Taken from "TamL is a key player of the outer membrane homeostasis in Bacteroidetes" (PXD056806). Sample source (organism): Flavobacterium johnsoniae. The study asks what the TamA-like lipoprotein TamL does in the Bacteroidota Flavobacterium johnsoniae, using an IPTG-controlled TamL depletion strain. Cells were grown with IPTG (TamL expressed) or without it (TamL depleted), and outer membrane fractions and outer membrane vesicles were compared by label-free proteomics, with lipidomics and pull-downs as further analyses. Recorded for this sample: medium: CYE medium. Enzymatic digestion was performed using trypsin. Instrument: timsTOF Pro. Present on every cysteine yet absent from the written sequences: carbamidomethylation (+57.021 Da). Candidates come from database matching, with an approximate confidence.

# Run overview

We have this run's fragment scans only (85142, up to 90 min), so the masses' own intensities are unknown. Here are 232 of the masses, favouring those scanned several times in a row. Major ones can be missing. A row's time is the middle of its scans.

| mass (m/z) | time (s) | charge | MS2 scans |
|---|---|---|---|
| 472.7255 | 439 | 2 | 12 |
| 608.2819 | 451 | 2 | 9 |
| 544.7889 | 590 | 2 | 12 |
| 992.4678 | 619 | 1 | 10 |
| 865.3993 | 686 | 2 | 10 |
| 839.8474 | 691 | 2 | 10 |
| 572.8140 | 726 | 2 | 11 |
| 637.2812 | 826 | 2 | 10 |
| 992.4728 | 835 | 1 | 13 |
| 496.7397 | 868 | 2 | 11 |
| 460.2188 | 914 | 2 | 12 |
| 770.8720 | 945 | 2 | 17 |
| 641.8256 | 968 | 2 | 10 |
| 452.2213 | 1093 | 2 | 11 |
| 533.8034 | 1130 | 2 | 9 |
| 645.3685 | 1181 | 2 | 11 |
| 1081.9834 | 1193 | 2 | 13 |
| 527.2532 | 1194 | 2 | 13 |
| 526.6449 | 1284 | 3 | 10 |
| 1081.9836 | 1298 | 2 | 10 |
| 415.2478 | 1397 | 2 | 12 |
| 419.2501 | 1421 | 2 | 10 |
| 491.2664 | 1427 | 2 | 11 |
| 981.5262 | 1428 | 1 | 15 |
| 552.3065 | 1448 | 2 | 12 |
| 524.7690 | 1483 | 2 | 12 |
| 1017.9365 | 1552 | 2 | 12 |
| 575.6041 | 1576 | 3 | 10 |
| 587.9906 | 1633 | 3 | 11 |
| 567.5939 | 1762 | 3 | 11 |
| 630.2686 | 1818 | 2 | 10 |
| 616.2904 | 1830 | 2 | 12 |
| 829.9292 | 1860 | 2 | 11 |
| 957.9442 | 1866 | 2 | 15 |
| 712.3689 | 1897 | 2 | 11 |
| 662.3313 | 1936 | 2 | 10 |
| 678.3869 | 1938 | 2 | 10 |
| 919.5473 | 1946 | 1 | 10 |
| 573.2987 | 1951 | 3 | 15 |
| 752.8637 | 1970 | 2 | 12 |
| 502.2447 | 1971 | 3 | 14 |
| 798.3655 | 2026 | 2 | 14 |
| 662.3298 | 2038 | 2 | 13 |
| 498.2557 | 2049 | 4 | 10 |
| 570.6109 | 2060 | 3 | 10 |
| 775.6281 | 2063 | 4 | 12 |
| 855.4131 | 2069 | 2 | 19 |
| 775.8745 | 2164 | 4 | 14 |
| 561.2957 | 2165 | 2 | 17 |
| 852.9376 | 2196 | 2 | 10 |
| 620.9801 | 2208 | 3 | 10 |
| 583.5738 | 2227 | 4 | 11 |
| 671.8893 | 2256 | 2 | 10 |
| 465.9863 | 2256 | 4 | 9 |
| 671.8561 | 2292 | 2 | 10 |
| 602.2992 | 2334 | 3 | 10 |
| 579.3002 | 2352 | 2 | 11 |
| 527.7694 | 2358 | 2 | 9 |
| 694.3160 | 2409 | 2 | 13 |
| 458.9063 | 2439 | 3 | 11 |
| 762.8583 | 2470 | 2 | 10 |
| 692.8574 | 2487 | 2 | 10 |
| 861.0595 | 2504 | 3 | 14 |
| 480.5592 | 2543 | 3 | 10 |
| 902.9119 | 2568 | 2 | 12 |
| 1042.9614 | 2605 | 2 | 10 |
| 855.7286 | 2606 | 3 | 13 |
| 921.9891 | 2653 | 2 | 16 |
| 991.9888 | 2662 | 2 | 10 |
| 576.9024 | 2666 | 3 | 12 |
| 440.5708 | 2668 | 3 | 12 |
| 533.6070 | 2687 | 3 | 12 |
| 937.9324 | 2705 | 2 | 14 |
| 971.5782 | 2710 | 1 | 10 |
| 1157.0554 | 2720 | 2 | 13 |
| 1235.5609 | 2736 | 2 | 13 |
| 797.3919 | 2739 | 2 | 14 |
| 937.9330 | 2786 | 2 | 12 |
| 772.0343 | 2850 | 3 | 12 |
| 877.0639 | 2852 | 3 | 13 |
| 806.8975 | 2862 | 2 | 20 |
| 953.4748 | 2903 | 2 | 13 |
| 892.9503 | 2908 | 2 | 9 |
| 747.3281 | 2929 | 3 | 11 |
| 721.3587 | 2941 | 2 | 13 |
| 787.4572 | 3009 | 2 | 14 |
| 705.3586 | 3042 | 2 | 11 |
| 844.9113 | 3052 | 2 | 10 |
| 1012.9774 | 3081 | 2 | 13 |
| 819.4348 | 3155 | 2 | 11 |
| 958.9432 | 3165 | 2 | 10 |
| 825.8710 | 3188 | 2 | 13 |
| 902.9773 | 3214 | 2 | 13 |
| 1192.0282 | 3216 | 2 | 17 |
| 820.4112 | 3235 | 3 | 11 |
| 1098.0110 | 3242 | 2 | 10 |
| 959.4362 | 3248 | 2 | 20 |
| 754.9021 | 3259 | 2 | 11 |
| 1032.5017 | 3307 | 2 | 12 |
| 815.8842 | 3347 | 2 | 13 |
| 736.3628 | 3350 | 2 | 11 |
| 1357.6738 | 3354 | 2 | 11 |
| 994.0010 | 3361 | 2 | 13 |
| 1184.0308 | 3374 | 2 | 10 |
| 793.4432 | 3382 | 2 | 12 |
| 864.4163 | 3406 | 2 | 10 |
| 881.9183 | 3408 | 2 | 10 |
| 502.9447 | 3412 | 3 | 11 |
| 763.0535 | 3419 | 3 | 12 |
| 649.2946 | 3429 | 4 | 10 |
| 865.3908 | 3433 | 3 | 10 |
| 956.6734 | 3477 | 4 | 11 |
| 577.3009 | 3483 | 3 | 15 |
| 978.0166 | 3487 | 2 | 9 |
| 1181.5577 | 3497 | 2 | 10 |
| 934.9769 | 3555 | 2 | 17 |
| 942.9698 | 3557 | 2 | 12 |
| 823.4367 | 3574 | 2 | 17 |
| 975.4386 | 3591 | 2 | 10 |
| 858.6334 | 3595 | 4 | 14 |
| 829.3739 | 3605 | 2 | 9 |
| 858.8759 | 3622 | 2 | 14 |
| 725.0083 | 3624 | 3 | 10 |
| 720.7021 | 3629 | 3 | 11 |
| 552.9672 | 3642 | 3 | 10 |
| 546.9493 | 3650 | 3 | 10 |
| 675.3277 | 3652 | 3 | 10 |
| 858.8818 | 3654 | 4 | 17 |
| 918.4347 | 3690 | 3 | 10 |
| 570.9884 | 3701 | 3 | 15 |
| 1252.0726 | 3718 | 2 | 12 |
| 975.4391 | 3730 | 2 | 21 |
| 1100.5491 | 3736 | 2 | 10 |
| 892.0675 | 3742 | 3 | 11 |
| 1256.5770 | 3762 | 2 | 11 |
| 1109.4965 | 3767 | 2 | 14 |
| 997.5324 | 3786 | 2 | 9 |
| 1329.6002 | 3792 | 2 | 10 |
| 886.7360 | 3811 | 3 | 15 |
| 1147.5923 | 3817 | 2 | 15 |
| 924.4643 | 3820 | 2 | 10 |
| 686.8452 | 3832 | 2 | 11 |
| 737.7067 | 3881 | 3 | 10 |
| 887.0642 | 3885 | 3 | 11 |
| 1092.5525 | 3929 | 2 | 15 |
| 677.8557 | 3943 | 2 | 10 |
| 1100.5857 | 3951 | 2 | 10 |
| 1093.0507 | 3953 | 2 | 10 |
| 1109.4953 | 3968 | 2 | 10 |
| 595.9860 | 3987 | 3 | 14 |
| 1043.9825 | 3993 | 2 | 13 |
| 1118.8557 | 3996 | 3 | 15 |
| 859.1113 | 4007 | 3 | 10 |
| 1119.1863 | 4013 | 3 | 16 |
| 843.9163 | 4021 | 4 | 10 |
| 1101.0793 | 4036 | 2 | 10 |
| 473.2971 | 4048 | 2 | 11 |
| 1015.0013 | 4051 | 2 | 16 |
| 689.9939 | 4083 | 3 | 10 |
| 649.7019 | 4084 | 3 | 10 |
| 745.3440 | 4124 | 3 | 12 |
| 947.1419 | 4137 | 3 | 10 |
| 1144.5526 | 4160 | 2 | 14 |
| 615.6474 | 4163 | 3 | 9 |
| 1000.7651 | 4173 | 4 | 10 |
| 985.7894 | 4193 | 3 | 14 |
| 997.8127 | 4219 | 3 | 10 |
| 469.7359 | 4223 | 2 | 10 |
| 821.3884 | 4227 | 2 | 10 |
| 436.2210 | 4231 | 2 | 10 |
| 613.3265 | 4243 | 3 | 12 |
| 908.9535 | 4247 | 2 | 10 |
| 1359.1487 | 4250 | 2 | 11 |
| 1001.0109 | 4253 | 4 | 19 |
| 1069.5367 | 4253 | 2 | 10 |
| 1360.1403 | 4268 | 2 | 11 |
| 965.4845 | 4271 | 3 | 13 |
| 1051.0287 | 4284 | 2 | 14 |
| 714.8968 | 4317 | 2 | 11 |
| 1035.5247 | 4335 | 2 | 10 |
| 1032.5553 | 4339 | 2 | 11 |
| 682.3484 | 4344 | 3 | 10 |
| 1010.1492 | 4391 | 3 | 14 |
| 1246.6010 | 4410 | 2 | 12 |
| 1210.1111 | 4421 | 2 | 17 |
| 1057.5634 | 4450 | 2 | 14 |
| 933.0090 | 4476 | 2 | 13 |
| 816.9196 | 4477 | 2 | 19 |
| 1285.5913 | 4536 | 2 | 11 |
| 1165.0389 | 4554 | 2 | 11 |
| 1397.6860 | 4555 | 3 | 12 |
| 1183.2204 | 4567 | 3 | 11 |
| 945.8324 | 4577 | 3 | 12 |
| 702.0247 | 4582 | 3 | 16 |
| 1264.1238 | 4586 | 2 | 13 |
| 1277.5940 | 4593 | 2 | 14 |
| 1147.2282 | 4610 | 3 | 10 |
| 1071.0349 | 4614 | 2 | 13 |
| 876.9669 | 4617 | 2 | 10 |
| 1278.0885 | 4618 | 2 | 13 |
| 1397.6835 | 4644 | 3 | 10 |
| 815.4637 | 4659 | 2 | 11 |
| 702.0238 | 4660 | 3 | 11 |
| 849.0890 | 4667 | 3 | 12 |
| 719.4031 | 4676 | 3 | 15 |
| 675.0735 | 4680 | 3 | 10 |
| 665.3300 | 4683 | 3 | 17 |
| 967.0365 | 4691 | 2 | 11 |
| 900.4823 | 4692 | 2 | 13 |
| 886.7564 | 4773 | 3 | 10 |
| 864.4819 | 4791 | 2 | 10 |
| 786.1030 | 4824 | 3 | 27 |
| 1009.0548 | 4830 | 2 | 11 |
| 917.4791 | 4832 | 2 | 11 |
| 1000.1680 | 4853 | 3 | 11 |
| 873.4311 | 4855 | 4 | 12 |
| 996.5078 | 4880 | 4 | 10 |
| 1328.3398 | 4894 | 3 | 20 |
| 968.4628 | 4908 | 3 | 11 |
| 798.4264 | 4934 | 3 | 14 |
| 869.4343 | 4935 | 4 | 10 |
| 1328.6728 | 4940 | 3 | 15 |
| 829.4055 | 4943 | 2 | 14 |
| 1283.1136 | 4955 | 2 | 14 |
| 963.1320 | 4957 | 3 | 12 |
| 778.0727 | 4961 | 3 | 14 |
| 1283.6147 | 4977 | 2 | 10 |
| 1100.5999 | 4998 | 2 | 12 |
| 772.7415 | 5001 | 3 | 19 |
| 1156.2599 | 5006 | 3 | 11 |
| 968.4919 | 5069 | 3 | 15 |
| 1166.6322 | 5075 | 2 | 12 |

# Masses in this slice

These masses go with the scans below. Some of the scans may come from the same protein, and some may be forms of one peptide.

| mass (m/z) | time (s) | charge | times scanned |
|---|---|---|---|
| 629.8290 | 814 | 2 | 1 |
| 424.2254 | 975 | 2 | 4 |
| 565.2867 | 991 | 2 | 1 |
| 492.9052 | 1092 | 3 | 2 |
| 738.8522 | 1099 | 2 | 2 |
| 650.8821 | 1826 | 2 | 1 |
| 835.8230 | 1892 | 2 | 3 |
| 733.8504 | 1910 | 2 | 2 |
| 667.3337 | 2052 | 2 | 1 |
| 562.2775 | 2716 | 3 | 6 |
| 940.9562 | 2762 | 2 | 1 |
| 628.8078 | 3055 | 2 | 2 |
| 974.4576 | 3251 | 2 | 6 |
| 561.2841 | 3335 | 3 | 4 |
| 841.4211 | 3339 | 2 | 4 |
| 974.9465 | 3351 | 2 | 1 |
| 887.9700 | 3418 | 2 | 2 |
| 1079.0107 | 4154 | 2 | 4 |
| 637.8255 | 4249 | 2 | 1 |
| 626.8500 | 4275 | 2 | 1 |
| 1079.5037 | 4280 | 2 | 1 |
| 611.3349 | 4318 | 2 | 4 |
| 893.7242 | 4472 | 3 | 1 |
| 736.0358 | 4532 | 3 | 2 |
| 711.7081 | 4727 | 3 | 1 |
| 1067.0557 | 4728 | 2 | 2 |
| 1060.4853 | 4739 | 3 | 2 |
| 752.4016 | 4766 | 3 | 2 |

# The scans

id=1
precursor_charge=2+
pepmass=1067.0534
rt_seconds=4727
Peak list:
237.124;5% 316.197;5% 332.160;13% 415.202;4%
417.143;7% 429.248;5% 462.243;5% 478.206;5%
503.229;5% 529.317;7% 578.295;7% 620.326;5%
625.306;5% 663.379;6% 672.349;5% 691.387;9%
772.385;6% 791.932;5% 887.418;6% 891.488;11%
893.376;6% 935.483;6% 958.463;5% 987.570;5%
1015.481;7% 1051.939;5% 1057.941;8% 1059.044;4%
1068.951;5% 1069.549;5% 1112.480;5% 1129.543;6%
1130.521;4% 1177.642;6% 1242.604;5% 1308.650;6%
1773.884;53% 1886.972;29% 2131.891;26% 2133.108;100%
What it could be:
1. FVLPAYTVINGSVFYNSNK (0.90)
Source protein: TonB-dependent siderophore receptor (Fjoh_2282, A5FHK9)
Peak labels:
332.160  internal PAY
625.306  y5
691.387  b6
891.488  b8
935.483  y17-NH3²⁺
958.463  y8
1015.481  y9
1112.480  y10-NH3
1129.543  y10
1242.604  y11
1773.884  y16
1886.972  y17
2133.108  precursor

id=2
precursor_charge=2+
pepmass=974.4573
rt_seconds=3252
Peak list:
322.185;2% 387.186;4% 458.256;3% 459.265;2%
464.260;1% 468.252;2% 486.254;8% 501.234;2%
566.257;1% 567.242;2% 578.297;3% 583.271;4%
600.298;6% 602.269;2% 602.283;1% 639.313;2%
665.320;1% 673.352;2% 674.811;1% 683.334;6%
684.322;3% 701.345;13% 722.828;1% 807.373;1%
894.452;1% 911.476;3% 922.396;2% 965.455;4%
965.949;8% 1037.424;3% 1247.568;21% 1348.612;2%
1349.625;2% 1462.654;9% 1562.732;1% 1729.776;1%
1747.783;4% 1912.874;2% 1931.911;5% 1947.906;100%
What it could be:
1. VTADVNTPLDDNDNAAFR (0.99)
Source protein: TonB-dependent siderophore receptor (Fjoh_2282, A5FHK9)
Peak labels:
322.185  y2
387.186  b4
458.256  a5
464.260  y4
486.254  b5
567.242  y10-NH3²⁺
578.297  y5
583.271  b6-NH3
600.298  b6
673.352  a7
674.811  y12²⁺
683.334  b7-H2O
684.322  b7-NH3
701.345  b7
722.828  y13-H2O²⁺
807.373  y7
894.452  b9-NH3
911.476  b9
922.396  y8
965.455  precursor-H2O²⁺
965.949  precursor-NH3²⁺
1037.424  y9
1247.568  y11
1348.612  y12
1349.625  y12 isotope
1462.654  y13
1729.776  y16-H2O
1747.783  y16
1947.906  precursor

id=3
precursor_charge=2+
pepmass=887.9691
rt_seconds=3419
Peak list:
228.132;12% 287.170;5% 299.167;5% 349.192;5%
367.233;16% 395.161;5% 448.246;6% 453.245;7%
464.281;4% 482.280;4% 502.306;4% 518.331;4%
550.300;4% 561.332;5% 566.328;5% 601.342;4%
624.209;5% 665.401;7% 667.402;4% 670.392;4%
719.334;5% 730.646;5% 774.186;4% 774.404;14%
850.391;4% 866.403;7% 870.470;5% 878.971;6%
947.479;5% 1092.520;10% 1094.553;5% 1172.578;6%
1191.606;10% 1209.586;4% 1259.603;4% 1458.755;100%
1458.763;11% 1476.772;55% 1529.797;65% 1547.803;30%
What it could be:
1. NIAPGLVYDGSGNVIGTK (0.90)
Source protein: TonB-dependent siderophore receptor (Fjoh_2282, A5FHK9)
Peak labels:
228.132  b2
287.170  y3-H2O
299.167  b3
367.233  internal PGLV
453.245  b5
566.328  b6
665.401  b7
670.392  y7-H2O
774.404  y16²⁺
878.971  precursor-H2O²⁺
947.479  y10
1092.520  y11-H2O
1191.606  y12-H2O
1458.755  y15-H2O
1476.772  y15
1529.797  y16-H2O
1547.803  y16

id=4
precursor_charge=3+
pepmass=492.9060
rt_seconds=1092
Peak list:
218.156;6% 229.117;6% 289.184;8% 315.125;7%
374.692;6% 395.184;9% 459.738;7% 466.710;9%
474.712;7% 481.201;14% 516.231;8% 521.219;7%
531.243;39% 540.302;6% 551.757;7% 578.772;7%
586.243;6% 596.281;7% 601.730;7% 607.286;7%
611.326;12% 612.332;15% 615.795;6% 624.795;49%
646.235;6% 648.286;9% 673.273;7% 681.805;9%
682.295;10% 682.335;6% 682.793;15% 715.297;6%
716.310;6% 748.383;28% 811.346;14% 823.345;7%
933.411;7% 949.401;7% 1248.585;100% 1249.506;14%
What it could be:
1. DLGQEWHANHAAK (0.90)
Source protein: Nitroreductase (SAMN05444388_11470, A0A1M5UNL2)
Peak labels:
229.117  b2
289.184  y3
374.692  y7²⁺
586.243  b10-NH3²⁺
596.281  y10²⁺
611.326  y6
615.795  y11-H2O²⁺
624.795  y11²⁺
748.383  y7
1248.585  y11

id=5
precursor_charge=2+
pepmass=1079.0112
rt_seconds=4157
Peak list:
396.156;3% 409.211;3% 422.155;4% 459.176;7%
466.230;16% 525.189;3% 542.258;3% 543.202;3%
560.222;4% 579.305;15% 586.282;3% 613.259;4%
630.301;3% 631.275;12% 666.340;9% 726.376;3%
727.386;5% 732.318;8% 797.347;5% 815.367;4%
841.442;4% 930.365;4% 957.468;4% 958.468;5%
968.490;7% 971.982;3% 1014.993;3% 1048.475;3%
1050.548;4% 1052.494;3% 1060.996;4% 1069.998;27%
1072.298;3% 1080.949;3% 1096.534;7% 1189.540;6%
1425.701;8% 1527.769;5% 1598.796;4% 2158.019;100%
What it could be:
1. ENSQTATTDIQQNFIGDFK (0.99)
Source protein: TonB-dependent siderophore receptor (Fjoh_2282, A5FHK9)
Peak labels:
409.211  y3
459.176  b4
466.230  y4
543.202  b5-NH3
560.222  b5
579.305  y5
613.259  b6-H2O
631.275  b6
726.376  y6
732.318  b7
815.367  b8-H2O
930.365  b9-H2O
957.468  y17²⁺
968.490  y8
1069.998  precursor-H2O²⁺
1096.534  y9
1189.540  b11
1425.701  y12

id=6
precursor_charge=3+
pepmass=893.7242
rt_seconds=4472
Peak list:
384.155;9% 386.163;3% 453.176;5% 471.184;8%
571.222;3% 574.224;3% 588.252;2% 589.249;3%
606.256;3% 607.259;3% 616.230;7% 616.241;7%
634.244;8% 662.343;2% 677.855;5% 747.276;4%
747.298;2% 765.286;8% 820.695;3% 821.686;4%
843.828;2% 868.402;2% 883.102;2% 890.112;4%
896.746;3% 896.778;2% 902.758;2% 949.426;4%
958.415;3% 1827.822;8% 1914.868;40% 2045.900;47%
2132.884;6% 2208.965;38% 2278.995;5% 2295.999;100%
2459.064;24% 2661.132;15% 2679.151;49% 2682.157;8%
What it could be:
1. GYYSYMSDNEDGNRDFAFWITK (0.90)
Source protein: TonB-dependent siderophore receptor (Fjoh_2282, A5FHK9)
Peak labels:
384.155  b3
453.176  b4-H2O
471.184  b4
606.256  a5
616.241  b5-H2O
634.244  b5
677.855  y11²⁺
747.276  b6-H2O
765.286  b6
949.426  y16-NH3²⁺
1827.822  y15
1914.868  y16
2045.900  y17
2208.965  y18
2278.995  y19-NH3
2295.999  y19
2459.064  y20
2679.151  precursor

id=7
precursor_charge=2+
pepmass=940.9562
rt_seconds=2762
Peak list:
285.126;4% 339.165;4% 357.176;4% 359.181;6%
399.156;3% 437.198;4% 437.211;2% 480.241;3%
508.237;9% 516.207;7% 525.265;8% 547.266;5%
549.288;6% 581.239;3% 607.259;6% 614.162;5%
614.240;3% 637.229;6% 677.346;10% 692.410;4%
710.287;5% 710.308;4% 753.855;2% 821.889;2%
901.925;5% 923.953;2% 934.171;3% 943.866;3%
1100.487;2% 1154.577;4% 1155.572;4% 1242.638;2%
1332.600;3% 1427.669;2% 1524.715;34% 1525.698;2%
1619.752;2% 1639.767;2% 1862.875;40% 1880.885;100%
What it could be:
1. QLDPAN(+0.98)SYNLSQTSVDK (0.85)
Source protein: TonB-dependent siderophore receptor (Fjoh_2282, A5FHK9)
Peak labels:
339.165  b3-H2O
357.176  b3
437.198  b4-NH3
508.237  b5-NH3
525.265  b5
549.288  y5
677.346  y6
753.855  y14-H2O²⁺
1100.487  b10-NH3
1154.577  y10
1155.572  y10 isotope
1332.600  b12
1427.669  y13
1524.715  y14
1619.752  b15
1880.885  precursor

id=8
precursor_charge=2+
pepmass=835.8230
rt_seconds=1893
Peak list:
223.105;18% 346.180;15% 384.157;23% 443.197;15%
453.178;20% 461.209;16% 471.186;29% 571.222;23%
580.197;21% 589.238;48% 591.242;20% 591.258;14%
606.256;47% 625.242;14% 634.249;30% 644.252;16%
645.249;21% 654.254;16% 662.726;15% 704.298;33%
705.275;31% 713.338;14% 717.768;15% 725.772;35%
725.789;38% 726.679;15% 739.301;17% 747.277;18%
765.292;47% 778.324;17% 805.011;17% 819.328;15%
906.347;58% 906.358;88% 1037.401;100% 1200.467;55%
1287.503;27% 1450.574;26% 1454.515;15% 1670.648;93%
Relative to scan 6, the neutral mass is about 1008.52 Da lighter. Recurring here: that scan's b3, b4, b5 and b6. Shifted by that mass: scan 6's y16 to 906.358 (y8 here), y17 to 1037.401 (y9 here), y18 to 1200.467 (y10 here), y19 to 1287.503 (y11 here), y20 to 1450.574 (y12 here).
What it could be:
1. GYYSYMSDNEDGNR (0.99)
Source protein: TonB-dependent siderophore receptor (Fjoh_2282, A5FHK9)
Peak labels:
346.180  y3
384.157  b3
443.197  y4-H2O
453.178  b4-H2O
461.209  y4
471.186  b4
606.256  a5
634.249  b5
644.252  y11²⁺
704.298  y6
725.789  y12²⁺
747.277  b6-H2O
765.292  b6
819.328  y7
906.358  y8
1037.401  y9
1200.467  y10
1287.503  y11
1450.574  y12
1670.648  precursor

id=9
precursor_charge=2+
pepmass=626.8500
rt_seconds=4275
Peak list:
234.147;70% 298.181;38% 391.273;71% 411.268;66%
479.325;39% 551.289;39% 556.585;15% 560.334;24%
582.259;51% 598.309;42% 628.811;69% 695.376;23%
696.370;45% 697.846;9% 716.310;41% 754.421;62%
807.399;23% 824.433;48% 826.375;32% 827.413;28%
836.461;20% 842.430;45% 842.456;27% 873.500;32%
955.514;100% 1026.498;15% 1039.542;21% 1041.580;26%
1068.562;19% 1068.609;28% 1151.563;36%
What it could be:
1. SPILFLGQYSK (0.99)
Source protein: TonB-dependent siderophore receptor (Fjoh_2282, A5FHK9)
Peak labels:
234.147  y2
298.181  b3
411.268  b4
695.376  y6
824.433  y7-H2O
842.430  y7
955.514  y8
1068.609  y9

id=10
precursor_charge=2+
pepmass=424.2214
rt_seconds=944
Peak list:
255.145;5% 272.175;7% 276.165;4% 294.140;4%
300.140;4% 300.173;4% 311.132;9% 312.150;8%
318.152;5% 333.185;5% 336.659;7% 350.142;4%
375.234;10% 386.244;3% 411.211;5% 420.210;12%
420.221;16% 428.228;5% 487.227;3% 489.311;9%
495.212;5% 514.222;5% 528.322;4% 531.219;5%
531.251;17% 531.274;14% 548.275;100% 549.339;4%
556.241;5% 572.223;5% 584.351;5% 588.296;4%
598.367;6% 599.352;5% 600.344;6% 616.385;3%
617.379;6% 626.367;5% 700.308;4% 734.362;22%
What it could be:
1. LWQSTGR (0.90)
Source protein: TonB-dependent siderophore receptor (Fjoh_2282, A5FHK9)
Peak labels:
272.175  a2
300.173  b2
333.185  y3
411.211  b3-NH3
420.221  y4
428.228  b3
531.251  y5-NH3
548.275  y5
734.362  y6

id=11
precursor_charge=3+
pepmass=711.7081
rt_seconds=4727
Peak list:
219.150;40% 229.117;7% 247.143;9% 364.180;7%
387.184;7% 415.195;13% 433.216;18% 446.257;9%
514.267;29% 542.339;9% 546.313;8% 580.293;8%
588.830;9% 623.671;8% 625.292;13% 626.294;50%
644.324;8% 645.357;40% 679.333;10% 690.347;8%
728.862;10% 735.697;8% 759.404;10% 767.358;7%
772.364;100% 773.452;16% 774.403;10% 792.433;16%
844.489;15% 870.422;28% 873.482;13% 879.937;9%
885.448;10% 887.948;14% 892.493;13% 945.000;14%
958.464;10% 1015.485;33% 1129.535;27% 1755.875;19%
The same neutral mass as scan 1, at another charge and at about the same time. The peaks in common include scan 1's y5, y8, y9 and y10.
What it could be:
1. FVLPAYTVINGSVFYNSNK (0.90)
Source protein: TonB-dependent siderophore receptor (Fjoh_2282, A5FHK9)
Peak labels:
219.150  a2
247.143  b2
625.292  y5
645.357  internal PAYTVI
772.364  y6
774.403  b7-H2O
792.433  b7
873.482  b8-H2O
958.464  y8
1015.485  y9
1129.535  y10
1755.875  y16-H2O

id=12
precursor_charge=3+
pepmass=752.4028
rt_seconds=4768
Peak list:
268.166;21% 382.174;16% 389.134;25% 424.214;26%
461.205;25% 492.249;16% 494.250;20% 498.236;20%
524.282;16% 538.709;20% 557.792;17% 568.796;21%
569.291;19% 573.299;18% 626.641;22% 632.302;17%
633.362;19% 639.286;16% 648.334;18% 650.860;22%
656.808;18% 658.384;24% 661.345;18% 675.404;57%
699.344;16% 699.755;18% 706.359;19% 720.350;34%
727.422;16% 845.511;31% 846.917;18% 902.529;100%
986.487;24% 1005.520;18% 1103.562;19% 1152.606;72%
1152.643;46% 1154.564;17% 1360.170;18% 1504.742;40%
What it could be:
1. GPSGTLFGSSLVSYGGLINTVTK (0.60)
Source protein: TonB-dependent siderophore receptor (Fjoh_2282, A5FHK9), if the peptide is right
Peak labels:
382.174  b5-H2O
658.384  y6-NH3
675.404  y6
699.344  b8-H2O
845.511  y8
902.529  y9
986.487  b11-H2O
1103.562  b12
1152.643  y11

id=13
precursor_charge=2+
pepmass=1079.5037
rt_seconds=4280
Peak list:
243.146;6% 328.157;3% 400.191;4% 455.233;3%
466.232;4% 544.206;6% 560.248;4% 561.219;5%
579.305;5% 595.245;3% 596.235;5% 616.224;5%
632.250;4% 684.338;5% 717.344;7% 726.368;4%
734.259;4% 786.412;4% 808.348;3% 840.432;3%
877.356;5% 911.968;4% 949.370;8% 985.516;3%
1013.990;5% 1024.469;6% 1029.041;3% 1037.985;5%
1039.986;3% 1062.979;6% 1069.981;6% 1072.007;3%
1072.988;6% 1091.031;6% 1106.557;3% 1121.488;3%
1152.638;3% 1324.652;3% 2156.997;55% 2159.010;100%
Against scan 5, the neutral mass is about 0.99 Da heavier. Recurring here: scan 5's y4, y5 and y6. Shifted by that mass: scan 5's b5 to 561.219, b6 to 632.250.
What it could be:
1. EN(+0.98)SQTATTDIQQNFIGDFK (0.60)
2. ENSQ(+0.98)TATTDIQQNFIGDFK (0.30)
Positional isomers that this scan does not fully resolve.
Source protein: TonB-dependent siderophore receptor (Fjoh_2282, A5FHK9)
Peak labels for the leading candidate:
466.232  y4
561.219  b5
579.305  y5
632.250  b6
726.368  y6
840.432  y7
949.370  b9
1324.652  y11

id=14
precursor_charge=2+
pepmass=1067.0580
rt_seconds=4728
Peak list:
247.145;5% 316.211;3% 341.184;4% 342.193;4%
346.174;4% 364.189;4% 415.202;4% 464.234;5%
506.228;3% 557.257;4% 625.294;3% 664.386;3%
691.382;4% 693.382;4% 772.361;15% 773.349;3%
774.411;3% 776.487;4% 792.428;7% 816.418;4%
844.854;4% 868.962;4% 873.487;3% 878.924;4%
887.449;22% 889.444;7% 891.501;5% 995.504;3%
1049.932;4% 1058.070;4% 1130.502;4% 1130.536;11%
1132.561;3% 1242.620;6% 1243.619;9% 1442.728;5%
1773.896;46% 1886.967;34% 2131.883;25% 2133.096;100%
The same neutral mass as scan 11, at another charge and at about the same time. Shared peaks include scan 11's b2, b7, y5 and y6.
What it could be:
1. FVLPAYTVINGSVFYNSNK (0.90)
Source protein: TonB-dependent siderophore receptor (Fjoh_2282, A5FHK9)
Peak labels:
247.145  b2
346.174  internal YTV-H2O
364.189  internal YTV
625.294  y5
691.382  b6
772.361  y6
774.411  b7-H2O
792.428  b7
873.487  b8-H2O
878.924  y16-NH3²⁺
887.449  y16²⁺
891.501  b8
1242.620  y11
1243.619  y11 isotope
1442.728  y13
1773.896  y16
1886.967  y17
2133.096  precursor

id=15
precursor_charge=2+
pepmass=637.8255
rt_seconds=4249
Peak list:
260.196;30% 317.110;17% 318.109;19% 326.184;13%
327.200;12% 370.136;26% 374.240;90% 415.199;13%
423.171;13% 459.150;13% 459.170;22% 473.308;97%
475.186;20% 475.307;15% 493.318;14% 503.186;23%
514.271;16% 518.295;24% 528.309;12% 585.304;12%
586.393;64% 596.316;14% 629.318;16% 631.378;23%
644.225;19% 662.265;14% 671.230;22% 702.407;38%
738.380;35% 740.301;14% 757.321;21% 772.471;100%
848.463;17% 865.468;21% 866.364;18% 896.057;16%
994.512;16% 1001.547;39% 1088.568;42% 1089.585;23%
What it could be:
1. DASNDWLVNLK (0.99)
Source protein: Nitroreductase (SAMN05444388_11470, A0A1M5UNL2)
Peak labels:
260.196  y2
317.110  internal SND
370.136  b4-H2O
374.240  y3
415.199  internal DWL
473.308  y4
503.186  internal SNDW
586.393  y5
772.471  y6
1001.547  y8
1088.568  y9

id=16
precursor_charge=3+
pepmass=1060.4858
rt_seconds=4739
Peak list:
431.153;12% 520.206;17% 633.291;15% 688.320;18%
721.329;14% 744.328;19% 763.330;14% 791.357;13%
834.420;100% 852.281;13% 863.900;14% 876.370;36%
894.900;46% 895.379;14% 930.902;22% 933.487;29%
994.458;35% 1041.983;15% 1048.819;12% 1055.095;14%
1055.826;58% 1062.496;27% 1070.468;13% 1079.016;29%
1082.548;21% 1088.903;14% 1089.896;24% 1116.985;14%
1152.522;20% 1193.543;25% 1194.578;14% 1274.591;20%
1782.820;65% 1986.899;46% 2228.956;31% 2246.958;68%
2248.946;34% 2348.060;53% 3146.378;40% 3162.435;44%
What it could be:
1. FDEGALENFGLGFGGNYASDNAVLDSDVTGK (0.90)
Source protein: TonB-dependent siderophore receptor (Fjoh_2282, A5FHK9)
Peak labels:
431.153  b4-H2O
520.206  b5
633.291  b6
721.329  y7
744.328  b7-H2O
834.420  y8
876.370  b8
933.487  y9
1041.983  y21-NH3²⁺
1079.016  y22²⁺
1152.522  y23²⁺
1193.543  b11
1782.820  y18
1986.899  y20
2228.956  b22-H2O
2246.958  b22

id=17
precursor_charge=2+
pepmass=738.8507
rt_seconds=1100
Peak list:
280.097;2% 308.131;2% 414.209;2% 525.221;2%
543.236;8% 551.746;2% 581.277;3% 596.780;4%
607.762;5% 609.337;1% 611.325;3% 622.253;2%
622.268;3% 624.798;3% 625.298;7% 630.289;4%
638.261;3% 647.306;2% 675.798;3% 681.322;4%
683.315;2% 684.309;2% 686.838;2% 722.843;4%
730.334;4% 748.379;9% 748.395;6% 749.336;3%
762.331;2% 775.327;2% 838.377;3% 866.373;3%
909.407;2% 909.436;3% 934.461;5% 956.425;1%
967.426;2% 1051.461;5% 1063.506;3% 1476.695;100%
Same neutral mass as scan 4, at another charge and at about the same time. Recurring here: scan 4's y6, y7 and y11²⁺.
What it could be:
1. DLGQEWHANHAAK (0.99)
Source protein: Nitroreductase (SAMN05444388_11470, A0A1M5UNL2)
Peak labels:
525.221  b5-H2O
543.236  b5
611.325  y6
624.798  y11²⁺
630.289  b11²⁺
730.334  precursor-NH3²⁺
748.379  y7
838.377  a7
866.373  b7
934.461  y8
1051.461  b9
1063.506  y9
1476.695  precursor

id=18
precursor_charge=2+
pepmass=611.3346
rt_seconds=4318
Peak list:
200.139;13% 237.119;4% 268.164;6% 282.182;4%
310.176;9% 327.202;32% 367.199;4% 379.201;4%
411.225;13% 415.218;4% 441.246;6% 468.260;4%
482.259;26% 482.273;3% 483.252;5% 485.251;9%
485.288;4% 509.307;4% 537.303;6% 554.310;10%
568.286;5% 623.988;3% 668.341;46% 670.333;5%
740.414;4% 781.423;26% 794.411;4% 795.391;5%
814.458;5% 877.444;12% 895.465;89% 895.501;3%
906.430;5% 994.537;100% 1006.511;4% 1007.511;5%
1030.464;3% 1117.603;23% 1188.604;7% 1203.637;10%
What it could be:
1. NLVNLWATYK (0.99)
Source protein: TonB-dependent siderophore receptor (Fjoh_2282, A5FHK9)
Peak labels:
200.139  a2
310.176  y2
327.202  b3
411.225  y3
441.246  b4
482.259  y4
485.251  internal NLWA
537.303  b5-NH3
554.310  y9²⁺
668.341  y5
740.414  b6
781.423  y6
794.411  b7-NH3
877.444  y7-H2O
895.465  y7
994.537  y8

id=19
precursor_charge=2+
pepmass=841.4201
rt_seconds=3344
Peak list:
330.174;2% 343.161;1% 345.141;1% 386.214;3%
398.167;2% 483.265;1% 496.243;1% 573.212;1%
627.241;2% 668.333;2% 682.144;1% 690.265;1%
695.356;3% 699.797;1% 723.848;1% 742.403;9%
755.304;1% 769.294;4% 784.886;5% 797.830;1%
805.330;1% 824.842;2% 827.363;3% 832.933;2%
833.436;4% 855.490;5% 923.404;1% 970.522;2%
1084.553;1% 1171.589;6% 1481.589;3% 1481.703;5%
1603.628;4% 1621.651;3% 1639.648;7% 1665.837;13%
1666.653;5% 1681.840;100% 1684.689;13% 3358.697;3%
What it could be:
1. LSFYSNDLPMKNPR (0.99)
Source protein: TonB-dependent siderophore receptor (Fjoh_2282, A5FHK9)
Peak labels:
386.214  y3
742.403  y6
784.886  y13²⁺
827.363  b7
855.490  y7
923.404  b8-NH3
970.522  y8
1084.553  y9
1171.589  y10
1481.703  y12
1681.840  precursor

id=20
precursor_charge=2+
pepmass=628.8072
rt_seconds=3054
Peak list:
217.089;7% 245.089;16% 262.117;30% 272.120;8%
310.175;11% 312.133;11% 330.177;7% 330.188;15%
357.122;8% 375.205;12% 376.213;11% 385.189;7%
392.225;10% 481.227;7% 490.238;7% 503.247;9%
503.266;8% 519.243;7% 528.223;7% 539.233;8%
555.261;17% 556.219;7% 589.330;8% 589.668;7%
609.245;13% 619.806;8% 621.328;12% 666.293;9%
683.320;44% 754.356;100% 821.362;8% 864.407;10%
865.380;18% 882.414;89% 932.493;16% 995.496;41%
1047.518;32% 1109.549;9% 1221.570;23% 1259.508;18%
What it could be:
1. FNLQAQMNYK (0.99)
Source protein: TonB-dependent siderophore receptor (Fjoh_2282, A5FHK9)
Peak labels:
245.089  b2-NH3
262.117  b2
310.175  y2
375.205  b3
503.266  b4
555.261  y4
619.806  precursor-H2O²⁺
666.293  y5-NH3
683.320  y5
754.356  y6
865.380  y7-NH3
882.414  y7
995.496  y8
1109.549  y9

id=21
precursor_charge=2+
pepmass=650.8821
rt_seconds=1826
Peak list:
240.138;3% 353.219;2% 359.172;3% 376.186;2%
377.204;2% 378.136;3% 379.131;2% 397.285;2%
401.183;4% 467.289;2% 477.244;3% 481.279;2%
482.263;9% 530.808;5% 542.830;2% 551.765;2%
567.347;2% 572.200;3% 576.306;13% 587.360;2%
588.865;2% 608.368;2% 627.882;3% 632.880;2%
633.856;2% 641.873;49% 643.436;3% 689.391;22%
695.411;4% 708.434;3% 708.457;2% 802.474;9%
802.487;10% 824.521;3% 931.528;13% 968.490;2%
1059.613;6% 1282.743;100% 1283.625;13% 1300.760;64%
What it could be:
1. QLKEIIVTNSR (0.99)
Source protein: TonB-dependent siderophore receptor (Fjoh_2282, A5FHK9)
Peak labels:
353.219  b3-NH3
359.172  y3-NH3
376.186  y3
477.244  y4
481.279  b4-H2O
482.263  b4-NH3
576.306  y5
641.873  precursor-H2O²⁺
689.391  y6
708.434  b6-NH3
802.474  y7
824.521  b7
931.528  y8
1059.613  y9
1300.760  precursor

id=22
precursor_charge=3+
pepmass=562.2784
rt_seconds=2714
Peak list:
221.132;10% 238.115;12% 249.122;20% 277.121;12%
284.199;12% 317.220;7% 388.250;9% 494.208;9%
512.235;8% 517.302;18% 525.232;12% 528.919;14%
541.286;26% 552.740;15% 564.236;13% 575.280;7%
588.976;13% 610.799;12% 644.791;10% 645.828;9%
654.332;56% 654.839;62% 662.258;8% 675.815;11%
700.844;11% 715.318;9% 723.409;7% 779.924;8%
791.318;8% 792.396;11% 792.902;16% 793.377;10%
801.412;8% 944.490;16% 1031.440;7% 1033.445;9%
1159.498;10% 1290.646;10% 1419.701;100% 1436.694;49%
What it could be:
1. TFEPEHADQLEAGIK (0.99)
Source protein: TonB-dependent siderophore receptor (Fjoh_2282, A5FHK9)
Peak labels:
221.132  a2
249.122  b2
317.220  y3
388.250  y4
517.302  y5
541.286  y10²⁺
645.828  y12-NH3²⁺
654.332  y12²⁺
654.839  y12²⁺ isotope
675.815  b12-H2O²⁺
792.396  y14²⁺
792.902  y14²⁺ isotope
944.490  y9
1290.646  y12-NH3
1419.701  y13-NH3
1436.694  y13

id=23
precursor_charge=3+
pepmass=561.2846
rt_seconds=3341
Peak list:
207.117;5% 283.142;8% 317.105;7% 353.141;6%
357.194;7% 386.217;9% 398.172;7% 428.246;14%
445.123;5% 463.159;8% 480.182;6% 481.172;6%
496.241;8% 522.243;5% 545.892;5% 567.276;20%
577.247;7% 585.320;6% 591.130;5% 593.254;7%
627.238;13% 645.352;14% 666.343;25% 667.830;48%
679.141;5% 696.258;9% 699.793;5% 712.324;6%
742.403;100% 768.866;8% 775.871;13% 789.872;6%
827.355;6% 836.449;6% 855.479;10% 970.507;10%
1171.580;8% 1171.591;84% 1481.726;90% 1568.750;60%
The same neutral mass as scan 19, in a different charge state and at about the same time. Shared peaks include scan 19's b7, y3, y6, y7, y8, y10 and y12.
What it could be:
1. LSFYSNDLPMKNPR (0.99)
Source protein: TonB-dependent siderophore receptor (Fjoh_2282, A5FHK9)
Peak labels:
357.194  internal PMK
386.217  y3
398.172  internal SFY
428.246  y7²⁺
645.352  y5
667.830  y11²⁺
712.324  b6
742.403  y6
775.871  y13-H2O²⁺
827.355  b7
855.479  y7
970.507  y8
1171.591  y10
1481.726  y12
1568.750  y13

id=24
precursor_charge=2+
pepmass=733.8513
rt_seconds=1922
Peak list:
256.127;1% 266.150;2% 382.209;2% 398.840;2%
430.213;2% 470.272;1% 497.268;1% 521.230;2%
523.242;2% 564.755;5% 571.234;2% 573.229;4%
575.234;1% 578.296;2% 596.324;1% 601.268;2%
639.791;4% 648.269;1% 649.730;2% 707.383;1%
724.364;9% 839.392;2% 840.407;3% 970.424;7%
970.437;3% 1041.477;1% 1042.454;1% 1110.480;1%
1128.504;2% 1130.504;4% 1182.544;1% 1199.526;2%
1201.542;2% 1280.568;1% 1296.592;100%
What it could be:
1. GIPASAMDEYKER (0.99)
Source protein: Nitroreductase (SAMN05444388_11470, A0A1M5UNL2)
Peak labels:
256.127  internal PAS
497.268  b6
521.230  y8²⁺
564.755  y9²⁺
578.296  y4-NH3
639.791  y11-H2O²⁺
724.364  y5
839.392  y6
970.424  y7
1041.477  y8
1110.480  y9-H2O
1128.504  y9
1199.526  y10
1296.592  y11

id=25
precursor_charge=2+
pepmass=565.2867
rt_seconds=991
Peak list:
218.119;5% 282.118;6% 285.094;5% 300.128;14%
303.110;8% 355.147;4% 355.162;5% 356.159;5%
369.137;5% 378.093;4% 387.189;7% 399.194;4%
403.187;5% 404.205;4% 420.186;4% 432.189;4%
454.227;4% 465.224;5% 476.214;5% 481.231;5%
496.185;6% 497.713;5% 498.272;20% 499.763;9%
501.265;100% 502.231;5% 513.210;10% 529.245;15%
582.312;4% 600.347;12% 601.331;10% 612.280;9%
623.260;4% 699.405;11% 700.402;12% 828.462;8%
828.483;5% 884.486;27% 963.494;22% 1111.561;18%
What it could be:
1. MNGQVVPQEK (0.99)
Source protein: Nitroreductase (SAMN05444388_11470, A0A1M5UNL2)
Peak labels:
300.128  internal NGQ
303.110  b3
355.162  internal PQE
387.189  y3-NH3
454.227  internal VPQE
499.763  y9²⁺
501.265  y4
513.210  b5-NH3
600.347  y5
612.280  b6-NH3
699.405  y6
884.486  y8

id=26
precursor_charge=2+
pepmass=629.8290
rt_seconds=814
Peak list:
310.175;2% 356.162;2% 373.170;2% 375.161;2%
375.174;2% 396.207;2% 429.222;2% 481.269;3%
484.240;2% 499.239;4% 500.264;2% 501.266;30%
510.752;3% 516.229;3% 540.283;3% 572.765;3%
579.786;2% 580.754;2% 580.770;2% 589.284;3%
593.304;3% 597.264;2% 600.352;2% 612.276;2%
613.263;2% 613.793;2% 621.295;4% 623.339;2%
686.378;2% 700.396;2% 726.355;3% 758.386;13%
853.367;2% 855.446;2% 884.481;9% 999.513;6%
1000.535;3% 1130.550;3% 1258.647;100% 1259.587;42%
What it could be:
1. KMN(+0.98)GQVVPQEK (0.99)
Source protein: Nitroreductase (SAMN05444388_11470, A0A1M5UNL2)
Peak labels:
375.174  b3
484.240  y4-NH3
500.264  y9²⁺
501.266  y4
758.386  b7
855.446  b8
884.481  y8
999.513  y9
1130.550  y10
1258.647  precursor

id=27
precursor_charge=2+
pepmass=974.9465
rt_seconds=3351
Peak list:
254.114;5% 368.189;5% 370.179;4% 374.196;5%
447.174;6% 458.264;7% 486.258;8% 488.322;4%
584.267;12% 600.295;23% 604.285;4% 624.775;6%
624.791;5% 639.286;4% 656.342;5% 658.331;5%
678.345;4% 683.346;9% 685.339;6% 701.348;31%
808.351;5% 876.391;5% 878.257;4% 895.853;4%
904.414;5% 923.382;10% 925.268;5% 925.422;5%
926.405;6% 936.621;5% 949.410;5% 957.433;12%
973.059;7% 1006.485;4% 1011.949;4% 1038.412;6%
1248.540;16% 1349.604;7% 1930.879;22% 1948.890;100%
What it could be:
1. VTADVNTPLDDNDN(+0.98)AAFR (0.45)
2. VTADVNTPLDDN(+0.98)DNAAFR (0.40)
Positional isomers that this scan does not fully resolve.
Source protein: TonB-dependent siderophore receptor (Fjoh_2282, A5FHK9)
Peak labels for the leading candidate:
486.258  b5
600.295  b6
624.775  y11²⁺
683.346  b7-H2O
701.348  b7
808.351  y7
923.382  y8
925.422  y17²⁺
1038.412  y9
1248.540  y11
1349.604  y12
1948.890  precursor

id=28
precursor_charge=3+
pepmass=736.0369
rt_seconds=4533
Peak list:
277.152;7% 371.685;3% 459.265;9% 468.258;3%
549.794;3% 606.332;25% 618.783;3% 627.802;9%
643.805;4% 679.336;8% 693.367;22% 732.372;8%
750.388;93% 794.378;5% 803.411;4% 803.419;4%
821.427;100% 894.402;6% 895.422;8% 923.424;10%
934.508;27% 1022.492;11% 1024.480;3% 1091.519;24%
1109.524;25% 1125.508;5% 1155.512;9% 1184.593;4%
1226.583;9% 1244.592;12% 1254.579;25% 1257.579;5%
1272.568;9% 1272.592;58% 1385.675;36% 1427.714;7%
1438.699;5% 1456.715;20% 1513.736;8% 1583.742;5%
What it could be:
1. KPYSGFGGEVSYLAGSFGLNR (0.50)
2. KPYSGFGGEVSYIAGSFGLNR (0.50)
Mass alone cannot separate the I and L versions.
Source protein: TonB-dependent siderophore receptor (Fjoh_2282, A5FHK9)
Peak labels for the leading candidate:
277.152  internal YL
459.265  y4
606.332  y5
627.802  b12-H2O²⁺
693.367  y6
732.372  y7-H2O
750.388  y7
794.378  b8
803.419  y8-H2O
821.427  y8
894.402  b18-NH3²⁺
923.424  b9
934.508  y9
1022.492  b10
1091.519  b11-H2O
1109.524  b11
1184.593  y11
1244.592  a12
1254.579  b12-H2O
1272.592  b12
1385.675  b13
1438.699  b14-H2O
1456.715  b14
1513.736  b15
1583.742  b16-NH3

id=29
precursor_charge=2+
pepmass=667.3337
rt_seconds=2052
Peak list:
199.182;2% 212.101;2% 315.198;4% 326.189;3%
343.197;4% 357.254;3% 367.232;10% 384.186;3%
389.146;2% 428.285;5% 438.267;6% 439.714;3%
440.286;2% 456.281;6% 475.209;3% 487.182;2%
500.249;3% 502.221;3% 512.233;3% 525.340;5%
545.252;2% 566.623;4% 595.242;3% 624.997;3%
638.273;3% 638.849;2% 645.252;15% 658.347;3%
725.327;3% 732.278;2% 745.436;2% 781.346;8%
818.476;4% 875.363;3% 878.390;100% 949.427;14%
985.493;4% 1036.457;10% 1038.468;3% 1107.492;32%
What it could be:
1. LLASAPGPDYN(+0.98)SK (0.90)
Source protein: TonB-dependent siderophore receptor (Fjoh_2282, A5FHK9)
Peak labels:
199.182  a2
343.197  internal LASA
367.232  b4-H2O
428.285  a5
438.267  b5-H2O
456.281  b5
475.209  y9²⁺
512.233  y4
545.252  y11-H2O²⁺
645.252  internal PGPDYN(+0.98)
781.346  y7
878.390  y8
949.427  y9
985.493  b10
1036.457  y10
1107.492  y11

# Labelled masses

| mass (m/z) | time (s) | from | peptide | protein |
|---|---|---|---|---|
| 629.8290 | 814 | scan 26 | KMN(+0.98)GQVVPQEK | Nitroreductase (A0A1M5UNL2) |
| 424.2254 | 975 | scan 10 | LWQSTGR | TonB-dependent siderophore receptor (A5FHK9) |
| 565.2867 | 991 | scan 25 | MNGQVVPQEK | Nitroreductase (A0A1M5UNL2) |
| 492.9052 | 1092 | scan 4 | DLGQEWHANHAAK | Nitroreductase (A0A1M5UNL2) |
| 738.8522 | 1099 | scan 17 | DLGQEWHANHAAK | Nitroreductase (A0A1M5UNL2) |
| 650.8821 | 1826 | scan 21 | QLKEIIVTNSR | TonB-dependent siderophore receptor (A5FHK9) |
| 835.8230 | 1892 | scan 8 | GYYSYMSDNEDGNR | TonB-dependent siderophore receptor (A5FHK9) |
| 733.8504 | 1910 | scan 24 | GIPASAMDEYKER | Nitroreductase (A0A1M5UNL2) |
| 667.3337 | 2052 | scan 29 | LLASAPGPDYN(+0.98)SK | TonB-dependent siderophore receptor (A5FHK9) |
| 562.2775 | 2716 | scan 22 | TFEPEHADQLEAGIK | TonB-dependent siderophore receptor (A5FHK9) |
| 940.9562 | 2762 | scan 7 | QLDPAN(+0.98)SYNLSQTSVDK | TonB-dependent siderophore receptor (A5FHK9) |
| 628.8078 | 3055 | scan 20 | FNLQAQMNYK | TonB-dependent siderophore receptor (A5FHK9) |
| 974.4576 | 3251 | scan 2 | VTADVNTPLDDNDNAAFR | TonB-dependent siderophore receptor (A5FHK9) |
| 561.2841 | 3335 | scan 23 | LSFYSNDLPMKNPR | TonB-dependent siderophore receptor (A5FHK9) |
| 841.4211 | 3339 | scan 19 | LSFYSNDLPMKNPR | TonB-dependent siderophore receptor (A5FHK9) |
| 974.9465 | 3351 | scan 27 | VTADVNTPLDDNDN(+0.98)AAFR (site uncertain) | TonB-dependent siderophore receptor (A5FHK9) |
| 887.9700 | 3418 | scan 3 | NIAPGLVYDGSGNVIGTK | TonB-dependent siderophore receptor (A5FHK9) |
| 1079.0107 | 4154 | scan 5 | ENSQTATTDIQQNFIGDFK | TonB-dependent siderophore receptor (A5FHK9) |
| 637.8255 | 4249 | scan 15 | DASNDWLVNLK | Nitroreductase (A0A1M5UNL2) |
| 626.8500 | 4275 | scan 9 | SPILFLGQYSK | TonB-dependent siderophore receptor (A5FHK9) |
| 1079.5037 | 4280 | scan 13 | EN(+0.98)SQTATTDIQQNFIGDFK (site uncertain) | TonB-dependent siderophore receptor (A5FHK9) |
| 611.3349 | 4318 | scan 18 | NLVNLWATYK | TonB-dependent siderophore receptor (A5FHK9) |
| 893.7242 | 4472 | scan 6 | GYYSYMSDNEDGNRDFAFWITK | TonB-dependent siderophore receptor (A5FHK9) |
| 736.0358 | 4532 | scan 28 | KPYSGFGGEVSYLAGSFGLNR (I or L uncertain) | TonB-dependent siderophore receptor (A5FHK9) |
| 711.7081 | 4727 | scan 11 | FVLPAYTVINGSVFYNSNK | TonB-dependent siderophore receptor (A5FHK9) |
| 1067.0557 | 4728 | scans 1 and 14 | FVLPAYTVINGSVFYNSNK | TonB-dependent siderophore receptor (A5FHK9) |
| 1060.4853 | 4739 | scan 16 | FDEGALENFGLGFGGNYASDNAVLDSDVTGK | TonB-dependent siderophore receptor (A5FHK9) |
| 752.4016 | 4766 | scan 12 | GPSGTLFGSSLVSYGGLINTVTK (uncertain) | TonB-dependent siderophore receptor (A5FHK9), if the peptide is right |

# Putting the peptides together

- Scans 1, 2, 3, 5, 6, 7, 8, 9, 10, 11, 13, 14, 16, 18, 19, 20, 21, 22, 23, 27, 28 and 29: 17 peptides of TonB-dependent siderophore receptor (Fjoh_2282, A5FHK9). These scans cover residues 114-124, 178-184, 251-289, 339-349, 364-387, 407-447, 487-516, 590-622 and 711-770 of its 809 residues. Scan 12 may belong here too.
- Scans 4, 15, 17, 24, 25 and 26: 5 peptides of Nitroreductase (SAMN05444388_11470, A0A1M5UNL2). These scans cover residues 15-25, 101-113, 120-132 and 186-196 of its 210 residues.